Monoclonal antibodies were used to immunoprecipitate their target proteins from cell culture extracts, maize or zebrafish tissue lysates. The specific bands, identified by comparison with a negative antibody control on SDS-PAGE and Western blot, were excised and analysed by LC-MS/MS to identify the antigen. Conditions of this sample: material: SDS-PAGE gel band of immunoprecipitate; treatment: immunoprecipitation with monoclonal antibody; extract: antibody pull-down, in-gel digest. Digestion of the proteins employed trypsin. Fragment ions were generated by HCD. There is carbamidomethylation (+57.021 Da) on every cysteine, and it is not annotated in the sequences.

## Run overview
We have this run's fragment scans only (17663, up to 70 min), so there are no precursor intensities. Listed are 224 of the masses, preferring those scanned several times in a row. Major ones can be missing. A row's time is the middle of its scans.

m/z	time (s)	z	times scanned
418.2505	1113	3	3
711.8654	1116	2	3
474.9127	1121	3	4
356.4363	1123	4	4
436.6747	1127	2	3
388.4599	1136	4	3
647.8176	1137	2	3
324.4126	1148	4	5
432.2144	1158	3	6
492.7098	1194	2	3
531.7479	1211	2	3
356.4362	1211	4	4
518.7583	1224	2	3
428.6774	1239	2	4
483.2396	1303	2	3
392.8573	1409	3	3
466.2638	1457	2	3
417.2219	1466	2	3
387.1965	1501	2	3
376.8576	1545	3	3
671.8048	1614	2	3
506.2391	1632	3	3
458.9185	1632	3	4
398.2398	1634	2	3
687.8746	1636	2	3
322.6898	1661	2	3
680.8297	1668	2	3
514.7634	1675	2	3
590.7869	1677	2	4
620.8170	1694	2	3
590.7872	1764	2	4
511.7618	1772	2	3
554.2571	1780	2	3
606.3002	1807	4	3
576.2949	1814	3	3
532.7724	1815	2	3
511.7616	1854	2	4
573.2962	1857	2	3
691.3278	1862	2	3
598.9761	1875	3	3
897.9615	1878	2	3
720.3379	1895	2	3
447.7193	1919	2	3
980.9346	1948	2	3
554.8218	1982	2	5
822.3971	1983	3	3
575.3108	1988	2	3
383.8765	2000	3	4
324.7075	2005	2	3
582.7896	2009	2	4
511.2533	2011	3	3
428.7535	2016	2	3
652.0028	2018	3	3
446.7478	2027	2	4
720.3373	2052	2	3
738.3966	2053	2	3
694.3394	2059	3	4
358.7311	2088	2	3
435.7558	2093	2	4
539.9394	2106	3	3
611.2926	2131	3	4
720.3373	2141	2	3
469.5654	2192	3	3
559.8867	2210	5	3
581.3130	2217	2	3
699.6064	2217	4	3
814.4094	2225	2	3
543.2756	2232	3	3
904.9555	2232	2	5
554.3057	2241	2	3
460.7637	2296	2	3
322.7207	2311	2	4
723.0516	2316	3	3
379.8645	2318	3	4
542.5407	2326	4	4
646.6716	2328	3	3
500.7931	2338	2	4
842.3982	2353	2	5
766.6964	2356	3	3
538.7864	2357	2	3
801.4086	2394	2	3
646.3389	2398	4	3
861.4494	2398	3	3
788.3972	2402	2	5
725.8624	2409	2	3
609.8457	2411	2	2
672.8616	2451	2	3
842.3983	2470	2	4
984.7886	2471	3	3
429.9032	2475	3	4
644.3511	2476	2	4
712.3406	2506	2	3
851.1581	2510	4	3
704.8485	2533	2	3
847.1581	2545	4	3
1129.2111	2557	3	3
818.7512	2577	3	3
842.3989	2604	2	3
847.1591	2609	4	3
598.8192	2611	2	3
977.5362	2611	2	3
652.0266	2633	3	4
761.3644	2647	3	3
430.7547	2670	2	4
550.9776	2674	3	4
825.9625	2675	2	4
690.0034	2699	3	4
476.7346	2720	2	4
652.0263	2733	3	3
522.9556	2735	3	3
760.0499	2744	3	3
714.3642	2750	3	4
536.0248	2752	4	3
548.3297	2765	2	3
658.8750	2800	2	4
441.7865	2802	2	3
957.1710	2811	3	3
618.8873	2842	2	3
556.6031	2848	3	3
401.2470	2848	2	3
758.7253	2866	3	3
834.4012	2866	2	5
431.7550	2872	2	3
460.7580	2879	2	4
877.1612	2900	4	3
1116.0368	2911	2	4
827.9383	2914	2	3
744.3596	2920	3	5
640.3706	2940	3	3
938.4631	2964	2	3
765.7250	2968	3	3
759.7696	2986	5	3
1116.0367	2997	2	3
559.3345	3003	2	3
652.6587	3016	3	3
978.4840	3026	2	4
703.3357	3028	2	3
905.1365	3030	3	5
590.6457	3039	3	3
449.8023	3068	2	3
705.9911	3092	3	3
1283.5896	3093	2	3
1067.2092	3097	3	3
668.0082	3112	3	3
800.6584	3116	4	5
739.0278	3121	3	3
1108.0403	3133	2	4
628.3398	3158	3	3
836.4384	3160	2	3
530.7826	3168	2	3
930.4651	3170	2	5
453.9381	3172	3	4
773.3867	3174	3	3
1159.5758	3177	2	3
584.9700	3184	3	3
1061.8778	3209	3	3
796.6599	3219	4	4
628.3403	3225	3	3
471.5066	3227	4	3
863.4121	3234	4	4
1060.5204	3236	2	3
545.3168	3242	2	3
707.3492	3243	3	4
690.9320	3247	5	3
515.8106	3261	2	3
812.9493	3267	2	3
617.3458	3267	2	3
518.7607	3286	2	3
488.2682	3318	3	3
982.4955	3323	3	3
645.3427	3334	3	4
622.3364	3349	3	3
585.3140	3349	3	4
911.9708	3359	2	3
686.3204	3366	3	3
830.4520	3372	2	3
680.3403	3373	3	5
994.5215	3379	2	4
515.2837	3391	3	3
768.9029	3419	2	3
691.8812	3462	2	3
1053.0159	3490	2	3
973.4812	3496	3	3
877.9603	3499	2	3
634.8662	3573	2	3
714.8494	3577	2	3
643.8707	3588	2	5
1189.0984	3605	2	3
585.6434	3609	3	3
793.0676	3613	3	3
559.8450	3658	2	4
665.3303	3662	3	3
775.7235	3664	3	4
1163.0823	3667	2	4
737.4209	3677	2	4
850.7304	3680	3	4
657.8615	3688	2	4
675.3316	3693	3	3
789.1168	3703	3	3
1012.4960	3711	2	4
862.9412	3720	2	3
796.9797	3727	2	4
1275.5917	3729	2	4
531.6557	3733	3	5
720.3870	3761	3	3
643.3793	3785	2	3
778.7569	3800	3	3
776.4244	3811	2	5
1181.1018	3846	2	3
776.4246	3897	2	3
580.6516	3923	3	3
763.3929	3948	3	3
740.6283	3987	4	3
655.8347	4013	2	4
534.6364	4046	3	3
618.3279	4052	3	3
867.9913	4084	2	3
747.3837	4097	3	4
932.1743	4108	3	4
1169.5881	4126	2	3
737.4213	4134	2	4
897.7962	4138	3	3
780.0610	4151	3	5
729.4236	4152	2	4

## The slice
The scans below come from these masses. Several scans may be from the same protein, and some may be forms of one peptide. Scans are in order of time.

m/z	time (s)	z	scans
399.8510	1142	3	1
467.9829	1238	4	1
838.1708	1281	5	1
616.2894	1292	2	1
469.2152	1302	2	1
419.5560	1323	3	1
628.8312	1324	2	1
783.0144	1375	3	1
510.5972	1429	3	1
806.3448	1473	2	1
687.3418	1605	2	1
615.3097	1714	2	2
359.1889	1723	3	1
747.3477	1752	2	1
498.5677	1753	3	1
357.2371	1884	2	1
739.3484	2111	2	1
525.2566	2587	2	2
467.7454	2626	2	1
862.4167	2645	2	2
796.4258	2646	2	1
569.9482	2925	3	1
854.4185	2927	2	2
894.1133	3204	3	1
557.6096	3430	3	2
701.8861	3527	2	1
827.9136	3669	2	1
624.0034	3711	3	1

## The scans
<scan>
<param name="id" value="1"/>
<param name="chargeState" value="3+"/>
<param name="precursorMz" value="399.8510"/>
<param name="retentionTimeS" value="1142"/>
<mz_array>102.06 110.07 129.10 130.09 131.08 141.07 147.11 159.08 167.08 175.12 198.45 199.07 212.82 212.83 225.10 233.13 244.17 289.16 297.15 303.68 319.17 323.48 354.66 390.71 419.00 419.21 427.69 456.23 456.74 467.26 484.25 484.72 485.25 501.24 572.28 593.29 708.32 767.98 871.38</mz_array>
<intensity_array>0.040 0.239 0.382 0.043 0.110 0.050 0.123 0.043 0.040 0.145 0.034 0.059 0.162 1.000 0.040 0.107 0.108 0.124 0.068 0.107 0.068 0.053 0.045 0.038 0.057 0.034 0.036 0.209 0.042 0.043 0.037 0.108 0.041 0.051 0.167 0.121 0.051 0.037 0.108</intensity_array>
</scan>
Top candidate: unidentified

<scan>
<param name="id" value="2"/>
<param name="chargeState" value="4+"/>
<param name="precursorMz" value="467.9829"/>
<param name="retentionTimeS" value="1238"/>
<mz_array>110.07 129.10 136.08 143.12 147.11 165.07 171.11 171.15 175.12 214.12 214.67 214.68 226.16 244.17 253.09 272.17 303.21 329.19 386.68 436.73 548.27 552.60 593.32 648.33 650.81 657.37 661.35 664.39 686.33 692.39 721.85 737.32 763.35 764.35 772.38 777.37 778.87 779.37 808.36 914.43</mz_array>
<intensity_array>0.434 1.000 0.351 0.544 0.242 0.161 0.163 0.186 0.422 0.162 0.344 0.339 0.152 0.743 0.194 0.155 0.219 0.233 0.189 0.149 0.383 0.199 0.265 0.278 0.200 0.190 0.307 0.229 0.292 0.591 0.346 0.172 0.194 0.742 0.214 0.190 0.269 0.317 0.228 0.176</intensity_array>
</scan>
Top candidate: GGVVNAAKEEHETDEKR
Certainty: very strong
Runners-up: -
Source protein: U2 snRNP-associated SURP motif-containing protein (U2SURP, O15042, Homo sapiens)
Matched peaks: y1 (175.12), y2 (303.21), y5 (648.33), y6 (777.37), y7 (914.43), y10++ (650.81), y11++ (686.33), y12++ (721.85), y13++ (778.87), y14+++ (552.60), b3 (214.12), H immonium (110.07), y13++ iso1 (779.37)

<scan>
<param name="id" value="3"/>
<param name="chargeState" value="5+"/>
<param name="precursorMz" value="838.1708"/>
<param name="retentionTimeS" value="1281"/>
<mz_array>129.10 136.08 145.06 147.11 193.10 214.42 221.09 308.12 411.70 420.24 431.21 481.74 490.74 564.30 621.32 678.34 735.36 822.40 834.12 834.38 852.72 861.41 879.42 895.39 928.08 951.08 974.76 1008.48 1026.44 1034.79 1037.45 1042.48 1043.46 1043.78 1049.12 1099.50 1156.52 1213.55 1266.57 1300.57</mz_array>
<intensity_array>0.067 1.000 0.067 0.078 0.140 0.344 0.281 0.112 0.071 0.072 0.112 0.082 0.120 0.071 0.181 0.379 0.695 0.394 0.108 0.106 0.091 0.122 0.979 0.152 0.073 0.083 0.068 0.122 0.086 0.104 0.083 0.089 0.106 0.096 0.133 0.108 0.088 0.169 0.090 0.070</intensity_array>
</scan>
Top candidate: YGGYVNNVDN[Deamidated]QYESYIVNPM[Oxidation]FRSSNMRQSYHGHDK
Certainty: very weak
Runners-up: YGGYVNN[Deamidated]VDNQYESYIVNPM[Oxidation]FRSSNMRQSYHGHDK (very weak); YGGYVN[Deamidated]NVDNQYESYIVNPM[Oxidation]FRSSNMRQSYHGHDK (very weak); YGGYVNNVDNQYESYIVN[Deamidated]PM[Oxidation]FRSSNMRQSYHGHDK (very weak)
Source protein: Family with sequence similarity 83 member B (fam83b, E7F4Q7, Danio rerio), if the peptide is right
Matched peaks under the best match: y1 (147.11), b2 (221.09), y1-H2O (129.10), a2 (193.10), Y immonium (136.08)

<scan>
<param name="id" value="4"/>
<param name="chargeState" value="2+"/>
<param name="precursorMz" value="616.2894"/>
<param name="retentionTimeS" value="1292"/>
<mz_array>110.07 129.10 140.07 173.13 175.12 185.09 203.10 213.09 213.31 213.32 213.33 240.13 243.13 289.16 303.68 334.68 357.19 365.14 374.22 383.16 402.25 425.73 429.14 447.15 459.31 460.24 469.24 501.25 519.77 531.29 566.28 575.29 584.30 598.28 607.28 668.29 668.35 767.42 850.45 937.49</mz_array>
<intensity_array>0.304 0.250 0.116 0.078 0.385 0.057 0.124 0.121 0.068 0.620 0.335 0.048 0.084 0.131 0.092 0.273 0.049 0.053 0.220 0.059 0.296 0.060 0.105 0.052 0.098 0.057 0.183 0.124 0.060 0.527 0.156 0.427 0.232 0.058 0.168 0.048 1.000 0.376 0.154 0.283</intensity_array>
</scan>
Top candidate: ETSM[Oxidation]VHELNR
Certainty: very strong
Runners-up: -
Source protein: Protein transport protein Sec61 subunit alpha isoform 1 (SEC61A1, P61619, Homo sapiens) (or a close relative)
Matched peaks: y1 (175.12), y2 (289.16), y3 (402.25), y4 (531.29), y5 (668.35), y5++ (334.68), y6 (767.42), y8++ (501.25), y7-CH4SO (850.45), y8-CH4SO (937.49), y8-CH4SO++ (469.24), b2-H2O (213.09), b4-H2O (447.15), a2 (203.10), prec-CH4SO++ (584.30), prec-H2O++ (607.28), EL internal (243.13), H immonium (110.07)

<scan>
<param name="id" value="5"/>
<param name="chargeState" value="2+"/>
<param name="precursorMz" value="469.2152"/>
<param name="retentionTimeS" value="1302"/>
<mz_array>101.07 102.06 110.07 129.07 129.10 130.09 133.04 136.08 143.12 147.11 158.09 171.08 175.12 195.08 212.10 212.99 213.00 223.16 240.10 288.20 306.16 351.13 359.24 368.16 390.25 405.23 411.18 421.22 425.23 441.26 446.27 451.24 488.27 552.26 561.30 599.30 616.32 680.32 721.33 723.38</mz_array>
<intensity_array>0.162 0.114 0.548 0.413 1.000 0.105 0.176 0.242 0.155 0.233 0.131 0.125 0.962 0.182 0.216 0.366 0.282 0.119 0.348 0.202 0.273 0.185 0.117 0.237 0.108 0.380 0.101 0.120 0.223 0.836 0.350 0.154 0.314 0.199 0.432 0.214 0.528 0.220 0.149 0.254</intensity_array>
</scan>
Top candidate: EQQM[Oxidation]VMR
Certainty: strong
Runners-up: -
Source protein: Protein transport protein Sec61 subunit alpha isoform 1 (SEC61A1, P61619, Homo sapiens) (or a close relative)
Matched peaks: y1 (175.12), y2 (306.16), y3 (405.23), y4 (552.26), y5 (680.32), y1-NH3 (158.09), y4-CH4SO (488.27), y5-CH4SO (616.32), b2-H2O (240.10), b3-H2O (368.16), a1 (102.06), Q immonium (101.07)

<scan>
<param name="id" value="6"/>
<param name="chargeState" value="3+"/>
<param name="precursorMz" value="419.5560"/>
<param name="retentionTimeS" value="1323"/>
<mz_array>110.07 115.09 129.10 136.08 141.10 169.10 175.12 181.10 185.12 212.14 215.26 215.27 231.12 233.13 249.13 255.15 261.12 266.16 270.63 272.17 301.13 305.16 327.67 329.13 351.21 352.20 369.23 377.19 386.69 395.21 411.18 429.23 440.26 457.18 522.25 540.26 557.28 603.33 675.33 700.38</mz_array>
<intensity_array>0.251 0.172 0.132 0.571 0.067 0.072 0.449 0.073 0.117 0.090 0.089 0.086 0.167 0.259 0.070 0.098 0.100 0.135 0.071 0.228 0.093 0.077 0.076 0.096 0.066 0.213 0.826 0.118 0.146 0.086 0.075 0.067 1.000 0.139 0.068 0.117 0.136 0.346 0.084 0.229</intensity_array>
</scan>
Top candidate: KHYQPYAPPR
Certainty: very strong
Runners-up: -
Source protein: T-cell-specific surface glycoprotein CD28 (CD28, P10747, Homo sapiens)
Matched peaks: y1 (175.12), y2 (272.17), y3 (369.23), y3++ (185.12), y4 (440.26), y5 (603.33), y6 (700.38), b2 (266.16), b3 (429.23), b4 (557.28), b5++ (327.67), y2-NH3 (255.15), y3-H2O (351.21), y3-NH3 (352.20), b2-NH3 (249.13), b4-NH3 (540.26), b4-NH3++ (270.63), AP-CO internal (141.10), AP internal (169.10), PY-CO internal (233.13), PY internal (261.12), HY internal (301.13), H immonium (110.07), Y immonium (136.08)

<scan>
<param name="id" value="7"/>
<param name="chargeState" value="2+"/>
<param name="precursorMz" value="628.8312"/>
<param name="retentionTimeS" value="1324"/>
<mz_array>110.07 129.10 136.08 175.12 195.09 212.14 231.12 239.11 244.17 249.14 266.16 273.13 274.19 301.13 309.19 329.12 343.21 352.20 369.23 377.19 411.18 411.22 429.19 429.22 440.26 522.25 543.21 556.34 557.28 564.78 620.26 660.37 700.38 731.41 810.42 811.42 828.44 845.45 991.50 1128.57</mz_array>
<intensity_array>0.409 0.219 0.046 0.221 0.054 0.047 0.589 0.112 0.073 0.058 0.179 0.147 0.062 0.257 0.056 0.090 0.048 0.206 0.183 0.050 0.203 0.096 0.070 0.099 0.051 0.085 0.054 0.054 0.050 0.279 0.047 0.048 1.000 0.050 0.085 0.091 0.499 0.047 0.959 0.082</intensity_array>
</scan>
The same neutral mass as scan 6, at another charge and at about the same time. Recurring here: scan 6's b2, b3, b4, y1, y3, y4 and y6.
Top candidate: KHYQPYAPPR
Certainty: very strong
Runners-up: -
Source protein: T-cell-specific surface glycoprotein CD28 (CD28, P10747, Homo sapiens)
Matched peaks: y1 (175.12), y3 (369.23), y4 (440.26), y6 (700.38), y7 (828.44), y8 (991.50), y9 (1128.57), y9++ (564.78), b2 (266.16), b3 (429.22), b4 (557.28), y3-NH3 (352.20), y7-NH3 (811.42), b2-NH3 (249.14), b3-H2O (411.22), HY-CO internal (273.13), HY internal (301.13), HYQ internal (429.19), H immonium (110.07), Y immonium (136.08)

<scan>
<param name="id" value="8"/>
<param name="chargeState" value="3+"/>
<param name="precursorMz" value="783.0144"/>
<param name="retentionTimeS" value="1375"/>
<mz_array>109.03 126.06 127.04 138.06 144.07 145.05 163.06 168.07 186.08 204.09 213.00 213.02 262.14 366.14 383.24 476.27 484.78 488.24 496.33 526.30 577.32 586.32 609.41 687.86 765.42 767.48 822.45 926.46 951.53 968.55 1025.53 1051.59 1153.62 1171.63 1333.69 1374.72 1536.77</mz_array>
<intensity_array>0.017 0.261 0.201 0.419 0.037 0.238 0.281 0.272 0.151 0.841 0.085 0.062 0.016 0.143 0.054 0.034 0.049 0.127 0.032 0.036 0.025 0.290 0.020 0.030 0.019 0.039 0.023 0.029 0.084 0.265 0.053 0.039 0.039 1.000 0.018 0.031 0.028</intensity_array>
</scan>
Top candidate: SN[Glycan:HexNAc2Hex6]GTIIHVK
Certainty: strong
Runners-up: -
Source protein: T-cell-specific surface glycoprotein CD28 (CD28, P10747, Homo sapiens)
Matched peaks: y3 (383.24), y4 (496.33), y5 (609.41), y7 (767.48), b6 (586.32), b8 (822.45), HexNAc fragment (138.06), HexNAc fragment (144.07), HexNAc-2H2O (168.07), HexNAc-H2O (186.08), HexNAc (204.09), HexHexNAc (366.14), Y0++ (484.78), Y2++ (687.86), Y0 (968.55), Y1 (1171.63), Y2 (1374.72), Y3 (1536.77)

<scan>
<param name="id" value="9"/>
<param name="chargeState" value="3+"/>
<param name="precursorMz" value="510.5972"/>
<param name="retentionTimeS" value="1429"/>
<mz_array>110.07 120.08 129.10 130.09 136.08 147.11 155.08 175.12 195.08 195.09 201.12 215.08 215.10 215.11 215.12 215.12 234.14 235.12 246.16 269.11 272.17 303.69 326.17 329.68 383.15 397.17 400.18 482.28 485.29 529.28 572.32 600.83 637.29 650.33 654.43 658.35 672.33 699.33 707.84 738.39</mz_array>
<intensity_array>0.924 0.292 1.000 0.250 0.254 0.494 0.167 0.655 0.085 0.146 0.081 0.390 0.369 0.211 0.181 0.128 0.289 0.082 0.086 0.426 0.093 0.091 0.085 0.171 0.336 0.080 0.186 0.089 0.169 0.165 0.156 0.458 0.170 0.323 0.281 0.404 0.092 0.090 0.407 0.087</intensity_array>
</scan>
Top candidate: GGGGTGGGSTGSVLPGRR
Certainty: weak
Runners-up: -
Source protein: Zinc finger CCCH domain-containing protein 10 (ZC3H10, Q96K80, Homo sapiens), if the peptide is right
Matched peaks: y1 (175.12), y4 (485.29), y12++ (572.32), y13++ (600.83)

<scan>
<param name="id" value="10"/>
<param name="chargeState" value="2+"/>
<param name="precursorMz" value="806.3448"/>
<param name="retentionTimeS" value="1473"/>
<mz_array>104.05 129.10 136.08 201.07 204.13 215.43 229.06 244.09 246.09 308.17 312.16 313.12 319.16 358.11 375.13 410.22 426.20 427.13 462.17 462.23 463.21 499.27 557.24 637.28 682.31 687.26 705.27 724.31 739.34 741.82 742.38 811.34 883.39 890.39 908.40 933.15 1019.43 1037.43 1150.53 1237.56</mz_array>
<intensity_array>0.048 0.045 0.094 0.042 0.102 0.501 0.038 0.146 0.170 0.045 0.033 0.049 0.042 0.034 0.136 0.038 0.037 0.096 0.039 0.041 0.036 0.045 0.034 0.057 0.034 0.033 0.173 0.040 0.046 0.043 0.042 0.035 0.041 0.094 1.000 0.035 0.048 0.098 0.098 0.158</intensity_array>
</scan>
Top candidate: not identified

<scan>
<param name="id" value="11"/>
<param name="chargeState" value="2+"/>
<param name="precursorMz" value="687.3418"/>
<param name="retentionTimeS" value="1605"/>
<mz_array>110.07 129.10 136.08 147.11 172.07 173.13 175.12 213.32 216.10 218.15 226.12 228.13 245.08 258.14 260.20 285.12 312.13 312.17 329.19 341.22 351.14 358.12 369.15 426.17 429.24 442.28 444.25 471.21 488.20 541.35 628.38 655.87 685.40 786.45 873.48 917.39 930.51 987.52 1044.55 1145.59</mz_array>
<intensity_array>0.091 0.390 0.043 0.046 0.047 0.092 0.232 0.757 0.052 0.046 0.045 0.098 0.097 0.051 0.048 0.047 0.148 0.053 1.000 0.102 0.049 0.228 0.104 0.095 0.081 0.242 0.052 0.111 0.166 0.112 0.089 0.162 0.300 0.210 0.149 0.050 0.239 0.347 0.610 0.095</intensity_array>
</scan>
Top candidate: GGGGTGGGSTGSVLPGR
Certainty: very strong
Runners-up: -
Source protein: Zinc finger CCCH domain-containing protein 10 (ZC3H10, Q96K80, Homo sapiens)
Matched peaks: y1 (175.12), y3 (329.19), y4 (442.28), y5 (541.35), y6 (628.38), y7 (685.40), y8 (786.45), y9 (873.48), y10 (930.51), y11 (987.52), y12 (1044.55), y13 (1145.59), b3 (172.07), y3-NH3 (312.17), b5-H2O (312.13), b6-H2O (369.15), b7-H2O (426.17), GGT internal (216.10)

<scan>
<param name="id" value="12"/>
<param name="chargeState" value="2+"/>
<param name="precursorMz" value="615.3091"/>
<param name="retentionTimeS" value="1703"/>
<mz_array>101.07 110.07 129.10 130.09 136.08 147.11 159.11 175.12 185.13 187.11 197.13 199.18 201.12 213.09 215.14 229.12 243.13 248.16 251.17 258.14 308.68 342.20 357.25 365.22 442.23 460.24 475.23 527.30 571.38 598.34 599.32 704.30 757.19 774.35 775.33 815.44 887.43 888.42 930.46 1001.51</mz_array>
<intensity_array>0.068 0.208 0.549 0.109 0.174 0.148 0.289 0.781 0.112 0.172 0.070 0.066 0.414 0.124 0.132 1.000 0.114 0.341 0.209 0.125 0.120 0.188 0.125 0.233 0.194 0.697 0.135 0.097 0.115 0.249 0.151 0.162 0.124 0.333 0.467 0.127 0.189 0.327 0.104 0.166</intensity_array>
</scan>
Top candidate: no peptide assigned

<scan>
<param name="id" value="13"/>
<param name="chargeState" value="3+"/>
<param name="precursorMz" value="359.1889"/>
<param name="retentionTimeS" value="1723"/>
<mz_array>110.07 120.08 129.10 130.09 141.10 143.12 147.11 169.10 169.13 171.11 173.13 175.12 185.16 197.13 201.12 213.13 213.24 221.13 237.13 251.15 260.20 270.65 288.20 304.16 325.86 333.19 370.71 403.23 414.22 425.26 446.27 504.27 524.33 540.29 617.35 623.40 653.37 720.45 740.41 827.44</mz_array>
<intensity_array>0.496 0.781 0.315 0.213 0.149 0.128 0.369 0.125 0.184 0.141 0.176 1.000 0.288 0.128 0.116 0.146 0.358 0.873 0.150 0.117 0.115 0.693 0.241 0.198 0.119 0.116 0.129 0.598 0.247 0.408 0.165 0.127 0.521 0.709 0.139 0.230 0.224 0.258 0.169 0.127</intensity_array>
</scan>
Top candidate: TFSSLHVER
Certainty: very strong
Runners-up: -
Source protein: Dolichyl-phosphate beta-glucosyltransferase (ALG5, Q9Y673, Homo sapiens)
Matched peaks: y1 (175.12), y2 (304.16), y3 (403.23), y4 (540.29), y4++ (270.65), y5 (653.37), y6 (740.41), y6++ (370.71), y7 (827.44), y7++ (414.22), a2 (221.13), SL-CO internal (173.13), SL internal (201.12), HV internal (237.13), LH internal (251.15), H immonium (110.07), F immonium (120.08)
Probably co-isolated: TPASPVVHIR, 3+, precursor 359.54. Ions: y2 (288.20), y3 (425.26), y4 (524.33), y5 (623.40), y6 (720.45)

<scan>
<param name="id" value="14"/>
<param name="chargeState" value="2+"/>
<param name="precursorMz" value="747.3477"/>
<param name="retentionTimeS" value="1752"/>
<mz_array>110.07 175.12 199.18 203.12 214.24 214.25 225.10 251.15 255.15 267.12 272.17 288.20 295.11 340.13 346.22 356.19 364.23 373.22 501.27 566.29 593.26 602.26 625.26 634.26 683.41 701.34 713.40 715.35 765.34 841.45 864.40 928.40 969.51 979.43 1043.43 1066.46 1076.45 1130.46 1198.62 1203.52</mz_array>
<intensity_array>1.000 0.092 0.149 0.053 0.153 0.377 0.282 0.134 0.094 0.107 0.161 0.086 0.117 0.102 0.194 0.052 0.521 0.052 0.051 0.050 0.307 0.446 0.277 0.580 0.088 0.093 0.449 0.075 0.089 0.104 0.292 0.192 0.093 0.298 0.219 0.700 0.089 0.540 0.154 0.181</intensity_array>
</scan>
Top candidate: LLHSDYM[Oxidation]NMTPR
Certainty: moderate
Runners-up: LLHSDYMNM[Oxidation]TPR (very weak)
The fragments leave the site open.
Source protein: T-cell-specific surface glycoprotein CD28 (CD28, P10747, Homo sapiens)
Matched peaks under the best match: y1 (175.12), y2 (272.17), y3 (373.22), y6 (765.34), y7 (928.40), y8 (1043.43), y9 (1130.46), y10++ (634.26), b3 (364.23), b5 (566.29), y2-NH3 (255.15), y3-NH3 (356.19), y6-CH4SO (701.34), y7-CH4SO (864.40), y8-CH4SO (979.43), y9-CH4SO (1066.46), y10-CH4SO (1203.52), y10-CH4SO++ (602.26), y10-H2O++ (625.26), b3-H2O (346.22), a2 (199.18), prec-CH4SO++ (715.35), HS internal (225.10), LH internal (251.15), HSD internal (340.13), H immonium (110.07)

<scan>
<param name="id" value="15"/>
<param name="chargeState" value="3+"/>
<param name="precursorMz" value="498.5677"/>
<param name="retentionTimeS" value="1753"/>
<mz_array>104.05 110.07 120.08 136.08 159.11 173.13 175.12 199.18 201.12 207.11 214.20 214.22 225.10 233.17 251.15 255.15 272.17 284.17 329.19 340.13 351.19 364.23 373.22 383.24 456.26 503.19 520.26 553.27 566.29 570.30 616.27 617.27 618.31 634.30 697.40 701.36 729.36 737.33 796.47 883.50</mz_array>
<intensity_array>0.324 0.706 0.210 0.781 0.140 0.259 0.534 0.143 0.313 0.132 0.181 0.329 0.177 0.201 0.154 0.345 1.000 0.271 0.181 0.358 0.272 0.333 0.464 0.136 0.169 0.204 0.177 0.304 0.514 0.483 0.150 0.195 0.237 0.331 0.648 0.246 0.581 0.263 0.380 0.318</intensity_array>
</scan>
Top candidate: LLHSDYMNM[Oxidation]TPR
Certainty: very strong
Runners-up: -
Source protein: T-cell-specific surface glycoprotein CD28 (CD28, P10747, Homo sapiens)
Matched peaks: y1 (175.12), y2 (272.17), y3 (373.22), y4 (520.26), y5 (634.30), b3 (364.23), b5 (566.29), b6 (729.36), y2-NH3 (255.15), y4-CH4SO (456.26), y5-CH4SO (570.30), y5-NH3 (617.27), a2 (199.18), a6 (701.36), HS internal (225.10), LH internal (251.15), HSD internal (340.13), HSDY internal (503.19), M immonium (104.05), H immonium (110.07), Y immonium (136.08)

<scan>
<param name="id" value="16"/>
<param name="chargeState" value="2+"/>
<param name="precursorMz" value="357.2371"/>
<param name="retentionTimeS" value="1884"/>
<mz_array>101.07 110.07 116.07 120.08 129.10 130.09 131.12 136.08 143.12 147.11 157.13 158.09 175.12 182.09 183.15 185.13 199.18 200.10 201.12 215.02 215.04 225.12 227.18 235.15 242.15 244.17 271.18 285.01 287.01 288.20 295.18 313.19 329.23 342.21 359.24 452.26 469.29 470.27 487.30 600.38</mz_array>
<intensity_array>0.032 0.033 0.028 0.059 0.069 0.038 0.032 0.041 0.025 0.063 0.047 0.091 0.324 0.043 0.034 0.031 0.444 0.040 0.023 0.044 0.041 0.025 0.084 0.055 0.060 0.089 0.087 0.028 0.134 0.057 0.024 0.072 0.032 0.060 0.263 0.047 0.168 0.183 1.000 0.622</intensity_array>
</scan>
Top candidate: no reliable match

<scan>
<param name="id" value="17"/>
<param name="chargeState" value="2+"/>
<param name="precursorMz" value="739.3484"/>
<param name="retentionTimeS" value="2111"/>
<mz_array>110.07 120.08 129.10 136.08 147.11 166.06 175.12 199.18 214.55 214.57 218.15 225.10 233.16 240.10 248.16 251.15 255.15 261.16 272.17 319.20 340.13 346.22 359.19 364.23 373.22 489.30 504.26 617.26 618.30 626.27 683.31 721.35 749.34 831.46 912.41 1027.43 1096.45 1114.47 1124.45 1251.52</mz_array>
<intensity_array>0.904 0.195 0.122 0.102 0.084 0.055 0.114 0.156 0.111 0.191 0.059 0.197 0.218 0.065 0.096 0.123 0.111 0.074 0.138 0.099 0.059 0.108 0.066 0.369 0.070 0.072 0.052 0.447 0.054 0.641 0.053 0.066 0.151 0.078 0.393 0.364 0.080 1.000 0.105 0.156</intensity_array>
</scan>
Against scan 15, the neutral mass is about 16.00 Da lighter. Recurring here: scan 15's b3, y1, y2 and y3. Shifted by that mass: that scan's y4 to 504.26, y5 to 618.30.
Top candidate: LLHSDYMNMTPR
Certainty: very strong
Runners-up: -
Source protein: T-cell-specific surface glycoprotein CD28 (CD28, P10747, Homo sapiens)
Matched peaks: y1 (175.12), y2 (272.17), y3 (373.22), y4 (504.26), y5 (618.30), y6 (749.34), y7 (912.41), y8 (1027.43), y9 (1114.47), y10 (1251.52), y10++ (626.27), b3 (364.23), y2-NH3 (255.15), y9-H2O (1096.45), y10-H2O++ (617.26), b3-H2O (346.22), a2 (199.18), HS internal (225.10), LH internal (251.15), HSD internal (340.13), H immonium (110.07), Y immonium (136.08)

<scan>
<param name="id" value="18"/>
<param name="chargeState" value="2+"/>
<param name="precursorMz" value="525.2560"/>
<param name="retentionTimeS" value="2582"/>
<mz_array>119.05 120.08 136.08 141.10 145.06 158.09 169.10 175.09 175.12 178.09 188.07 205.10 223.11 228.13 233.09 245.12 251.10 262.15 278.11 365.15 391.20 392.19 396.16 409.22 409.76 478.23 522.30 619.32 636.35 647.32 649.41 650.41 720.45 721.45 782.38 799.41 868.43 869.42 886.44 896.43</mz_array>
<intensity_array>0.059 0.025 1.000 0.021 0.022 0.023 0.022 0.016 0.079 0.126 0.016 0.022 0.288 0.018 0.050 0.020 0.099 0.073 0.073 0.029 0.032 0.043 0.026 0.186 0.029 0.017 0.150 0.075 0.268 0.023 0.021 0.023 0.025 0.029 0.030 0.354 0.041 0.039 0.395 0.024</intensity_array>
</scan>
Top candidate: YSYNLFSR
Certainty: very strong
Runners-up: -
Source protein: T-cell-specific surface glycoprotein CD28 (CD28, P10747, Homo sapiens)
Matched peaks: y1 (175.12), y2 (262.15), y3 (409.22), y4 (522.30), y5 (636.35), y6 (799.41), y7 (886.44), b2 (251.10), y1-NH3 (158.09), y2-NH3 (245.12), y3-NH3 (392.19), y5-NH3 (619.32), y6-NH3 (782.38), y7-H2O (868.43), y7-NH3 (869.42), b2-H2O (233.09), b3-H2O (396.16), a2 (223.11), NL internal (228.13), YN internal (278.11), SYN internal (365.15), YNL internal (391.20), SYNL internal (478.23), F immonium (120.08), Y immonium (136.08)

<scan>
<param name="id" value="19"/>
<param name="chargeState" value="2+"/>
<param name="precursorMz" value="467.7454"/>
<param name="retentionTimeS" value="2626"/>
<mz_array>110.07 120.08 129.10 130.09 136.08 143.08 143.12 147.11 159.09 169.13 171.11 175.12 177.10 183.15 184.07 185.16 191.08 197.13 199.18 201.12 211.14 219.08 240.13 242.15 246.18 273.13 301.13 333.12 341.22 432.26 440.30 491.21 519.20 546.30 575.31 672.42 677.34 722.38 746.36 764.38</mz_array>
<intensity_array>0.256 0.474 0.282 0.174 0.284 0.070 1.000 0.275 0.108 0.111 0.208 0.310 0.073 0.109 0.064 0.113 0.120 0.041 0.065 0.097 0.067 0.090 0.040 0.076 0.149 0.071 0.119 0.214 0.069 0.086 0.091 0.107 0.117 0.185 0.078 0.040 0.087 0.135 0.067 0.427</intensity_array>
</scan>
Top candidate: GLSMNWVK
Certainty: very strong
Runners-up: -
Source protein: Mitochondrial coenzyme A transporter SLC25A42 (SLC25A42, Q86VD7, Homo sapiens)
Matched peaks: y1 (147.11), y2 (246.18), y3 (432.26), y4 (546.30), y5 (677.34), y6 (764.38), b2 (171.11), y1-H2O (129.10), y1-NH3 (130.09), b3-H2O (240.13), a2 (143.12), SM-CO internal (191.08), LS internal (201.12), SM internal (219.08), NW-CO internal (273.13), NW internal (301.13), SMN internal (333.12), SMNW internal (519.20), W immonium (159.09)

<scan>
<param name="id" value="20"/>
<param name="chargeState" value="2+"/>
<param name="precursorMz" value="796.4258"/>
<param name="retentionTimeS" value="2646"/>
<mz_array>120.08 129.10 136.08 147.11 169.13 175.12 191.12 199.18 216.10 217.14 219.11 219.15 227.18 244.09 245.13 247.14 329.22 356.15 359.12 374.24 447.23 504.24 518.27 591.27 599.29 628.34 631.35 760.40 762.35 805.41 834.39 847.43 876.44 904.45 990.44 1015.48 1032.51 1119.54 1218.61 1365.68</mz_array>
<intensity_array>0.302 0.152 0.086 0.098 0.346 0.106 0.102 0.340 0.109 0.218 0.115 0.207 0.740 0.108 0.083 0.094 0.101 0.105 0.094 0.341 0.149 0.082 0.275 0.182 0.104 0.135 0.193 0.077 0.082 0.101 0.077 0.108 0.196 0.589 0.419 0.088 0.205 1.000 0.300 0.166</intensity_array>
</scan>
Top candidate: ILFVSQGSEIASQGR
Certainty: very strong
Runners-up: -
Source protein: Ufm1-specific protease 2 (UFSP2, Q9NUQ7, Homo sapiens)
Matched peaks: y1 (175.12), y4 (447.23), y5 (518.27), y6 (631.35), y7 (760.40), y8 (847.43), y9 (904.45), y10 (1032.51), y11 (1119.54), y12 (1218.61), y13 (1365.68), b2 (227.18), b3 (374.24), y10-NH3 (1015.48), a2 (199.18), SQ internal (216.10), FV-CO internal (219.15), FV internal (247.14), F immonium (120.08)

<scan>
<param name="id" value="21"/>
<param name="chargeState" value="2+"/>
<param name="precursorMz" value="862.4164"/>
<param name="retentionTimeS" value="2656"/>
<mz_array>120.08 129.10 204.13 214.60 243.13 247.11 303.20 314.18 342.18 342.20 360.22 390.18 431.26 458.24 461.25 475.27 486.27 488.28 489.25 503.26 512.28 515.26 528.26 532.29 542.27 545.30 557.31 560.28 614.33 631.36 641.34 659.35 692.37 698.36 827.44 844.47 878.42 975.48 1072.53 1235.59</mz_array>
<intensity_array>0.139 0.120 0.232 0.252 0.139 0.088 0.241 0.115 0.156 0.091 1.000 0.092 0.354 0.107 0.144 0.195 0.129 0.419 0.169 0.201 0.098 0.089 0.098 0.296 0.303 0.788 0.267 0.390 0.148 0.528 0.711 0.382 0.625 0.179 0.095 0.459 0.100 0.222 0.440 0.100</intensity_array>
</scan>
Top candidate: IEVM[Oxidation]YPPPYLDNEK
Certainty: strong
Runners-up: -
Source protein: T-cell-specific surface glycoprotein CD28 (CD28, P10747, Homo sapiens)
Matched peaks: y7 (878.42), y8 (975.48), y9 (1072.53), y10 (1235.59), b2 (243.13), b3 (342.20), y1-H2O (129.10), y9-NH3++ (528.26)

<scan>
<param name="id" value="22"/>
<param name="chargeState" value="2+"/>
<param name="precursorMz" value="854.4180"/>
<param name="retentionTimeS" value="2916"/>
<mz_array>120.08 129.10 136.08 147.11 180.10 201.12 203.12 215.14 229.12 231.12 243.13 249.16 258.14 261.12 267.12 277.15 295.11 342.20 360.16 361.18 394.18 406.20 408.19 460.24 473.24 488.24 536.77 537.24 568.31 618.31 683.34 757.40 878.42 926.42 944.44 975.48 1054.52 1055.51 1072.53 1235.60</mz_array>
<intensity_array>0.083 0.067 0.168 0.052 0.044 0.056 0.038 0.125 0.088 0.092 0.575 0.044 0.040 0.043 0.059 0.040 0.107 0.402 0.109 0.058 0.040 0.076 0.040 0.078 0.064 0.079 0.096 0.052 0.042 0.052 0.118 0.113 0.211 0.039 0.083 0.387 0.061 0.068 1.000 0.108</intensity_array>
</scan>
Relative to scan 21, this peptide measures about 16.00 Da lighter. Shared peaks include scan 21's b2, b3, y7, y8, y9 and y10.
Top candidate: IEVMYPPPYLDNEK
Certainty: very strong
Runners-up: -
Source protein: T-cell-specific surface glycoprotein CD28 (CD28, P10747, Homo sapiens)
Matched peaks: y1 (147.11), y5 (618.31), y7 (878.42), y8 (975.48), y8++ (488.24), y9 (1072.53), y9++ (536.77), y10 (1235.60), b2 (243.13), b3 (342.20), b4 (473.24), y1-H2O (129.10), y2-H2O (258.14), y9-H2O (1054.52), a2 (215.14), EV-CO internal (201.12), VM-CO internal (203.12), EV internal (229.12), VM internal (231.12), YL-CO internal (249.16), YP internal (261.12), MY-CO internal (267.12), YL internal (277.15), MY internal (295.11), EVM internal (360.16), VMY internal (394.18), PPPYL internal (568.31), PPPYLD internal (683.34), Y immonium (136.08)

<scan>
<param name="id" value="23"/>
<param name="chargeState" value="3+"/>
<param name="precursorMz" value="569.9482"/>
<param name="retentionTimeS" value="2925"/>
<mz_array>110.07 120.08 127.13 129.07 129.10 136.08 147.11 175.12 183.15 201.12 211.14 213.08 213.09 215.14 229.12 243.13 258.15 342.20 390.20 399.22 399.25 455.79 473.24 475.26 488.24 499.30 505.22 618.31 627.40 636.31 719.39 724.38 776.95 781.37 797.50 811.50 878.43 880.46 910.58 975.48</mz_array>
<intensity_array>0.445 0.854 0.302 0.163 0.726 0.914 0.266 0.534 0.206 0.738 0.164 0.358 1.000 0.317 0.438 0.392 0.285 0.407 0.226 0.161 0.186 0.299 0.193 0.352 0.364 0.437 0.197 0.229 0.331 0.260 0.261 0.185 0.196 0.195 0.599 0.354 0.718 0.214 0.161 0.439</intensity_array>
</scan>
The same neutral mass as scan 22, at another charge and at about the same time. Shared peaks include scan 22's b2, b3, b4, y1, y5, y7, y8 and y8++.
Top candidate: IEVMYPPPYLDNEK
Certainty: very strong
Runners-up: -
Source protein: T-cell-specific surface glycoprotein CD28 (CD28, P10747, Homo sapiens)
Matched peaks: y1 (147.11), y3 (390.20), y4 (505.22), y5 (618.31), y6 (781.37), y7 (878.43), y8 (975.48), y8++ (488.24), b2 (243.13), b3 (342.20), b4 (473.24), b5 (636.31), y1-H2O (129.10), y2-H2O (258.15), a2 (215.14), Y immonium (136.08)

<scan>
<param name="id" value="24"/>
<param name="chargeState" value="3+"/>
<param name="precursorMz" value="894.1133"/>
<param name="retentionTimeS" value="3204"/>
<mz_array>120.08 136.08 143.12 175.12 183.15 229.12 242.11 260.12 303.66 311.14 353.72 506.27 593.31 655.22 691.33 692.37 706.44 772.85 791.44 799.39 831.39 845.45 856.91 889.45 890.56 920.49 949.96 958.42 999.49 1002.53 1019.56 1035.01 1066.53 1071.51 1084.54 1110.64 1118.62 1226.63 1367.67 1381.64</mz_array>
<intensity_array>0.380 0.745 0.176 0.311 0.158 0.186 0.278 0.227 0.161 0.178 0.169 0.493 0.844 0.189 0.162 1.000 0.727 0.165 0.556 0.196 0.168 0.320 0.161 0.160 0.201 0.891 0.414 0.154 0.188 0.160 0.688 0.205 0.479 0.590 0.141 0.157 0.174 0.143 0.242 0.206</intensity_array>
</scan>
Top candidate: TDGSFVVHDIPSGSYVVEVVSPAYR
Certainty: strong
Runners-up: -
Source protein: Endoplasmic reticulum membrane protein complex subunit 7 (EMC7, Q9NPA0, Homo sapiens)
Matched peaks: y1 (175.12), y4 (506.27), y5 (593.31), y6 (692.37), y7 (791.44), y8 (920.49), y9 (1019.56), y10 (1118.62), b9 (958.42), b10 (1071.51), b16++ (831.39), y9-NH3 (1002.53), b14-H2O (1381.64), b14-H2O++ (691.33), b15-H2O++ (772.85), DI internal (229.12), PSG internal (242.11), F immonium (120.08), Y immonium (136.08)

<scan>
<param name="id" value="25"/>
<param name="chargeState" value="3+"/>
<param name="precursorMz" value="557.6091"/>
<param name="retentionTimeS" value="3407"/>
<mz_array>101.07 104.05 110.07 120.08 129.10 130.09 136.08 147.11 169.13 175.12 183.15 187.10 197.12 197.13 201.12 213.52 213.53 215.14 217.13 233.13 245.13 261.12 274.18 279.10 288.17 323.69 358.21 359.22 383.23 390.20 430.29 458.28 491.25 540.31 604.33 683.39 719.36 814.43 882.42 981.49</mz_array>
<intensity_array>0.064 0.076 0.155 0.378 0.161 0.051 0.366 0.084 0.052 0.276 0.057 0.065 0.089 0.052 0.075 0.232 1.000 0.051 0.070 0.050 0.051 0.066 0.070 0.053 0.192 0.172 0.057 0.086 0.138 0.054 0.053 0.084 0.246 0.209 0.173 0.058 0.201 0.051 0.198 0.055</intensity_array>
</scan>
Top candidate: GAMGIM[Oxidation]LVYDITNEK
Certainty: weak
Runners-up: GAM[Oxidation]GIMLVYDITNEK (weak)
The fragments leave the site open.
Source protein: Ras-related protein Rab-8A (RAB8A, P61006, Homo sapiens) (or a close relative)
Matched peaks under the best match: y1 (147.11), y3 (390.20), y4 (491.25), y5 (604.33), y6 (719.36), y7 (882.42), y8 (981.49), y1-H2O (129.10), y1-NH3 (130.09), a2 (101.07), M immonium (104.05), Y immonium (136.08)

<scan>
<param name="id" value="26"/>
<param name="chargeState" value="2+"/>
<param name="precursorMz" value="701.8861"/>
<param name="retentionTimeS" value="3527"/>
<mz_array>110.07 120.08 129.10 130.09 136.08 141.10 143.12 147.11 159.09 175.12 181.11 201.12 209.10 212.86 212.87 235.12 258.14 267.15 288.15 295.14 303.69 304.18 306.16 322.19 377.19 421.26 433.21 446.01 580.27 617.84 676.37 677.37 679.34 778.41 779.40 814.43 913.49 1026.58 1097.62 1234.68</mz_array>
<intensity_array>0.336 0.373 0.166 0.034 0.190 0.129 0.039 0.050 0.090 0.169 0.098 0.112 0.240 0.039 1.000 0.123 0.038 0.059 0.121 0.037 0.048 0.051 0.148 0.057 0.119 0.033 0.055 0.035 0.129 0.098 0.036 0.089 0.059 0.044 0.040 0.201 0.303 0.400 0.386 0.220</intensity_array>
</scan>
Top candidate: APHALVMTFLFR
Certainty: very strong
Runners-up: -
Source protein: Peroxisomal membrane protein 4 (PXMP4, Q9Y6I8, Homo sapiens)
Matched peaks: y1 (175.12), y2 (322.19), y6 (814.43), y7 (913.49), y8 (1026.58), y9 (1097.62), y10 (1234.68), y10++ (617.84), b3 (306.16), b4 (377.19), y2-H2O (304.18), b3-H2O (288.15), a2 (141.10), HA-CO internal (181.11), HA internal (209.10), PH internal (235.12), HALV internal (421.26), H immonium (110.07), F immonium (120.08)

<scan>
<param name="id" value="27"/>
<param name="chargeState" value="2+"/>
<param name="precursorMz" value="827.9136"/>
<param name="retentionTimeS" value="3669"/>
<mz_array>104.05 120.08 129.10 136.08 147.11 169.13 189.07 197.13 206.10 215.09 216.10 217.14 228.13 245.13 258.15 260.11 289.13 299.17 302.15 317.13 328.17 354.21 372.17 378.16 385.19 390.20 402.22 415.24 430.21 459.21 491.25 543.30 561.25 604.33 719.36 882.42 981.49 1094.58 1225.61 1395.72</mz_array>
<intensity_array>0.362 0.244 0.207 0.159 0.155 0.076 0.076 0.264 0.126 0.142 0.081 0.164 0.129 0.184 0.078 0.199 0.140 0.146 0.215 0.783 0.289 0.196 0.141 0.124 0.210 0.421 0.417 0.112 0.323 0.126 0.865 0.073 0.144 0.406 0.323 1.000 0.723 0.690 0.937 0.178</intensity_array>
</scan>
Top candidate: GAMGIMLVYDITNEK
Certainty: very strong
Runners-up: -
Source protein: Ras-related protein Rab-8A (RAB8A, P61006, Homo sapiens) (or a close relative)
Matched peaks: y1 (147.11), y3 (390.20), y4 (491.25), y5 (604.33), y6 (719.36), y7 (882.42), y8 (981.49), y9 (1094.58), y10 (1225.61), y12 (1395.72), b3 (260.11), b4 (317.13), b5 (430.21), b6 (561.25), y1-H2O (129.10), y2-H2O (258.15), a4 (289.13), a5 (402.22), MG internal (189.07), TN internal (216.10), IM-CO internal (217.14), IM internal (245.13), MGI internal (302.15), VYD internal (378.16), GIML internal (415.24), M immonium (104.05), Y immonium (136.08)

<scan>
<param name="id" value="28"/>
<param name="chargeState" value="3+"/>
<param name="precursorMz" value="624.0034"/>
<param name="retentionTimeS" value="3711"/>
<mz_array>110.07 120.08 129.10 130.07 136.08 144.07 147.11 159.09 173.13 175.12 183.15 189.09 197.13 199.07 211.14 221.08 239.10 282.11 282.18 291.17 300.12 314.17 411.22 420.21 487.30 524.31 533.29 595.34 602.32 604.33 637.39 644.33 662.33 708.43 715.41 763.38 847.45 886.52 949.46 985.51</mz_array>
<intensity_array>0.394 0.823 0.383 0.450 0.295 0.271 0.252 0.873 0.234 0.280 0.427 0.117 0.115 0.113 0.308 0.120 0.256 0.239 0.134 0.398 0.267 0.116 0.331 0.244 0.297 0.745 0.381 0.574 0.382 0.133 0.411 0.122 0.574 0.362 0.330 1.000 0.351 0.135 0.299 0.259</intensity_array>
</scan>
Top candidate: IPIAEIAVNWTEIEGSK
Certainty: very strong
Runners-up: -
Source protein: Dolichyl-phosphate beta-glucosyltransferase (ALG5, Q9Y673, Homo sapiens)
Matched peaks: y1 (147.11), y3 (291.17), y4 (420.21), y5 (533.29), y6 (662.33), y7 (763.38), y8 (949.46), b2 (211.14), b5 (524.31), b6 (637.39), b7 (708.43), y1-H2O (129.10), y6-H2O (644.33), a2 (183.15), PIA internal (282.18), IAE internal (314.17), PIAE internal (411.22), PIAEIA internal (595.34), W immonium (159.09)

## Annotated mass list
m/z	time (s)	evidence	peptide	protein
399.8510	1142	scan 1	unknown	-
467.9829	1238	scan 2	GGVVNAAKEEHETDEKR	U2SURP
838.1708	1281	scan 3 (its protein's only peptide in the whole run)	YGGYVNNVDN[Deamidated]QYESYIVNPM[Oxidation]FRSSNMRQSYHGHDK (only a guess)	fam83b, if the peptide is right (rests on one peptide)
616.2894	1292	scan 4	ETSM[Oxidation]VHELNR	SEC61A1 (or a close relative)
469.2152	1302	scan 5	EQQM[Oxidation]VMR	SEC61A1 (or a close relative)
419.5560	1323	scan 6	KHYQPYAPPR	CD28
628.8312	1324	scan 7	KHYQPYAPPR	CD28
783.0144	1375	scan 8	SN[Glycan:HexNAc2Hex6]GTIIHVK	CD28
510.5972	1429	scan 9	GGGGTGGGSTGSVLPGRR (uncertain)	ZC3H10, if the peptide is right
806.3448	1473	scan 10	unknown	-
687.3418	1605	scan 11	GGGGTGGGSTGSVLPGR	ZC3H10
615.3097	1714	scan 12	unknown	-
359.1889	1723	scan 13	TFSSLHVER	ALG5
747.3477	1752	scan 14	LLHSDYM[Oxidation]NMTPR (site uncertain)	CD28
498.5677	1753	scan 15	LLHSDYMNM[Oxidation]TPR	CD28
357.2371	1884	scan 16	unknown	-
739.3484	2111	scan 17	LLHSDYMNMTPR	CD28
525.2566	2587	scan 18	YSYNLFSR	CD28
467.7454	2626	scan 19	GLSMNWVK	SLC25A42
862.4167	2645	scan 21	IEVM[Oxidation]YPPPYLDNEK	CD28
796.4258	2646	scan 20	ILFVSQGSEIASQGR	UFSP2
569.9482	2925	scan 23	IEVMYPPPYLDNEK	CD28
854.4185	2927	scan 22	IEVMYPPPYLDNEK	CD28
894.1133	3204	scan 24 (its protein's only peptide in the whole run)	TDGSFVVHDIPSGSYVVEVVSPAYR	EMC7 (rests on one peptide)
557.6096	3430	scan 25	GAMGIM[Oxidation]LVYDITNEK (site uncertain)	RAB8A (or a close relative)
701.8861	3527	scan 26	APHALVMTFLFR	PXMP4
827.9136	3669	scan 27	GAMGIMLVYDITNEK	RAB8A (or a close relative)
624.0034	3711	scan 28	IPIAEIAVNWTEIEGSK	ALG5

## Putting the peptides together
- Scans 4 and 5: 2 peptides of Protein transport protein Sec61 subunit alpha isoform 1 (SEC61A1, P61619, Homo sapiens). These scans cover residues 396-402 and 406-415 of its 476 residues. Each could also come from a close relative.
- Scans 6, 7, 8, 14, 15, 17, 18, 21, 22 and 23: 5 peptides of T-cell-specific surface glycoprotein CD28 (CD28, P10747, Homo sapiens). These scans cover residues 42-49, 114-136, 186-197 and 204-213 of its 220 residues.
- Scans 13 and 28: 2 peptides of Dolichyl-phosphate beta-glucosyltransferase (ALG5, Q9Y673, Homo sapiens). These scans cover residues 249-257 and 273-289 of its 324 residues.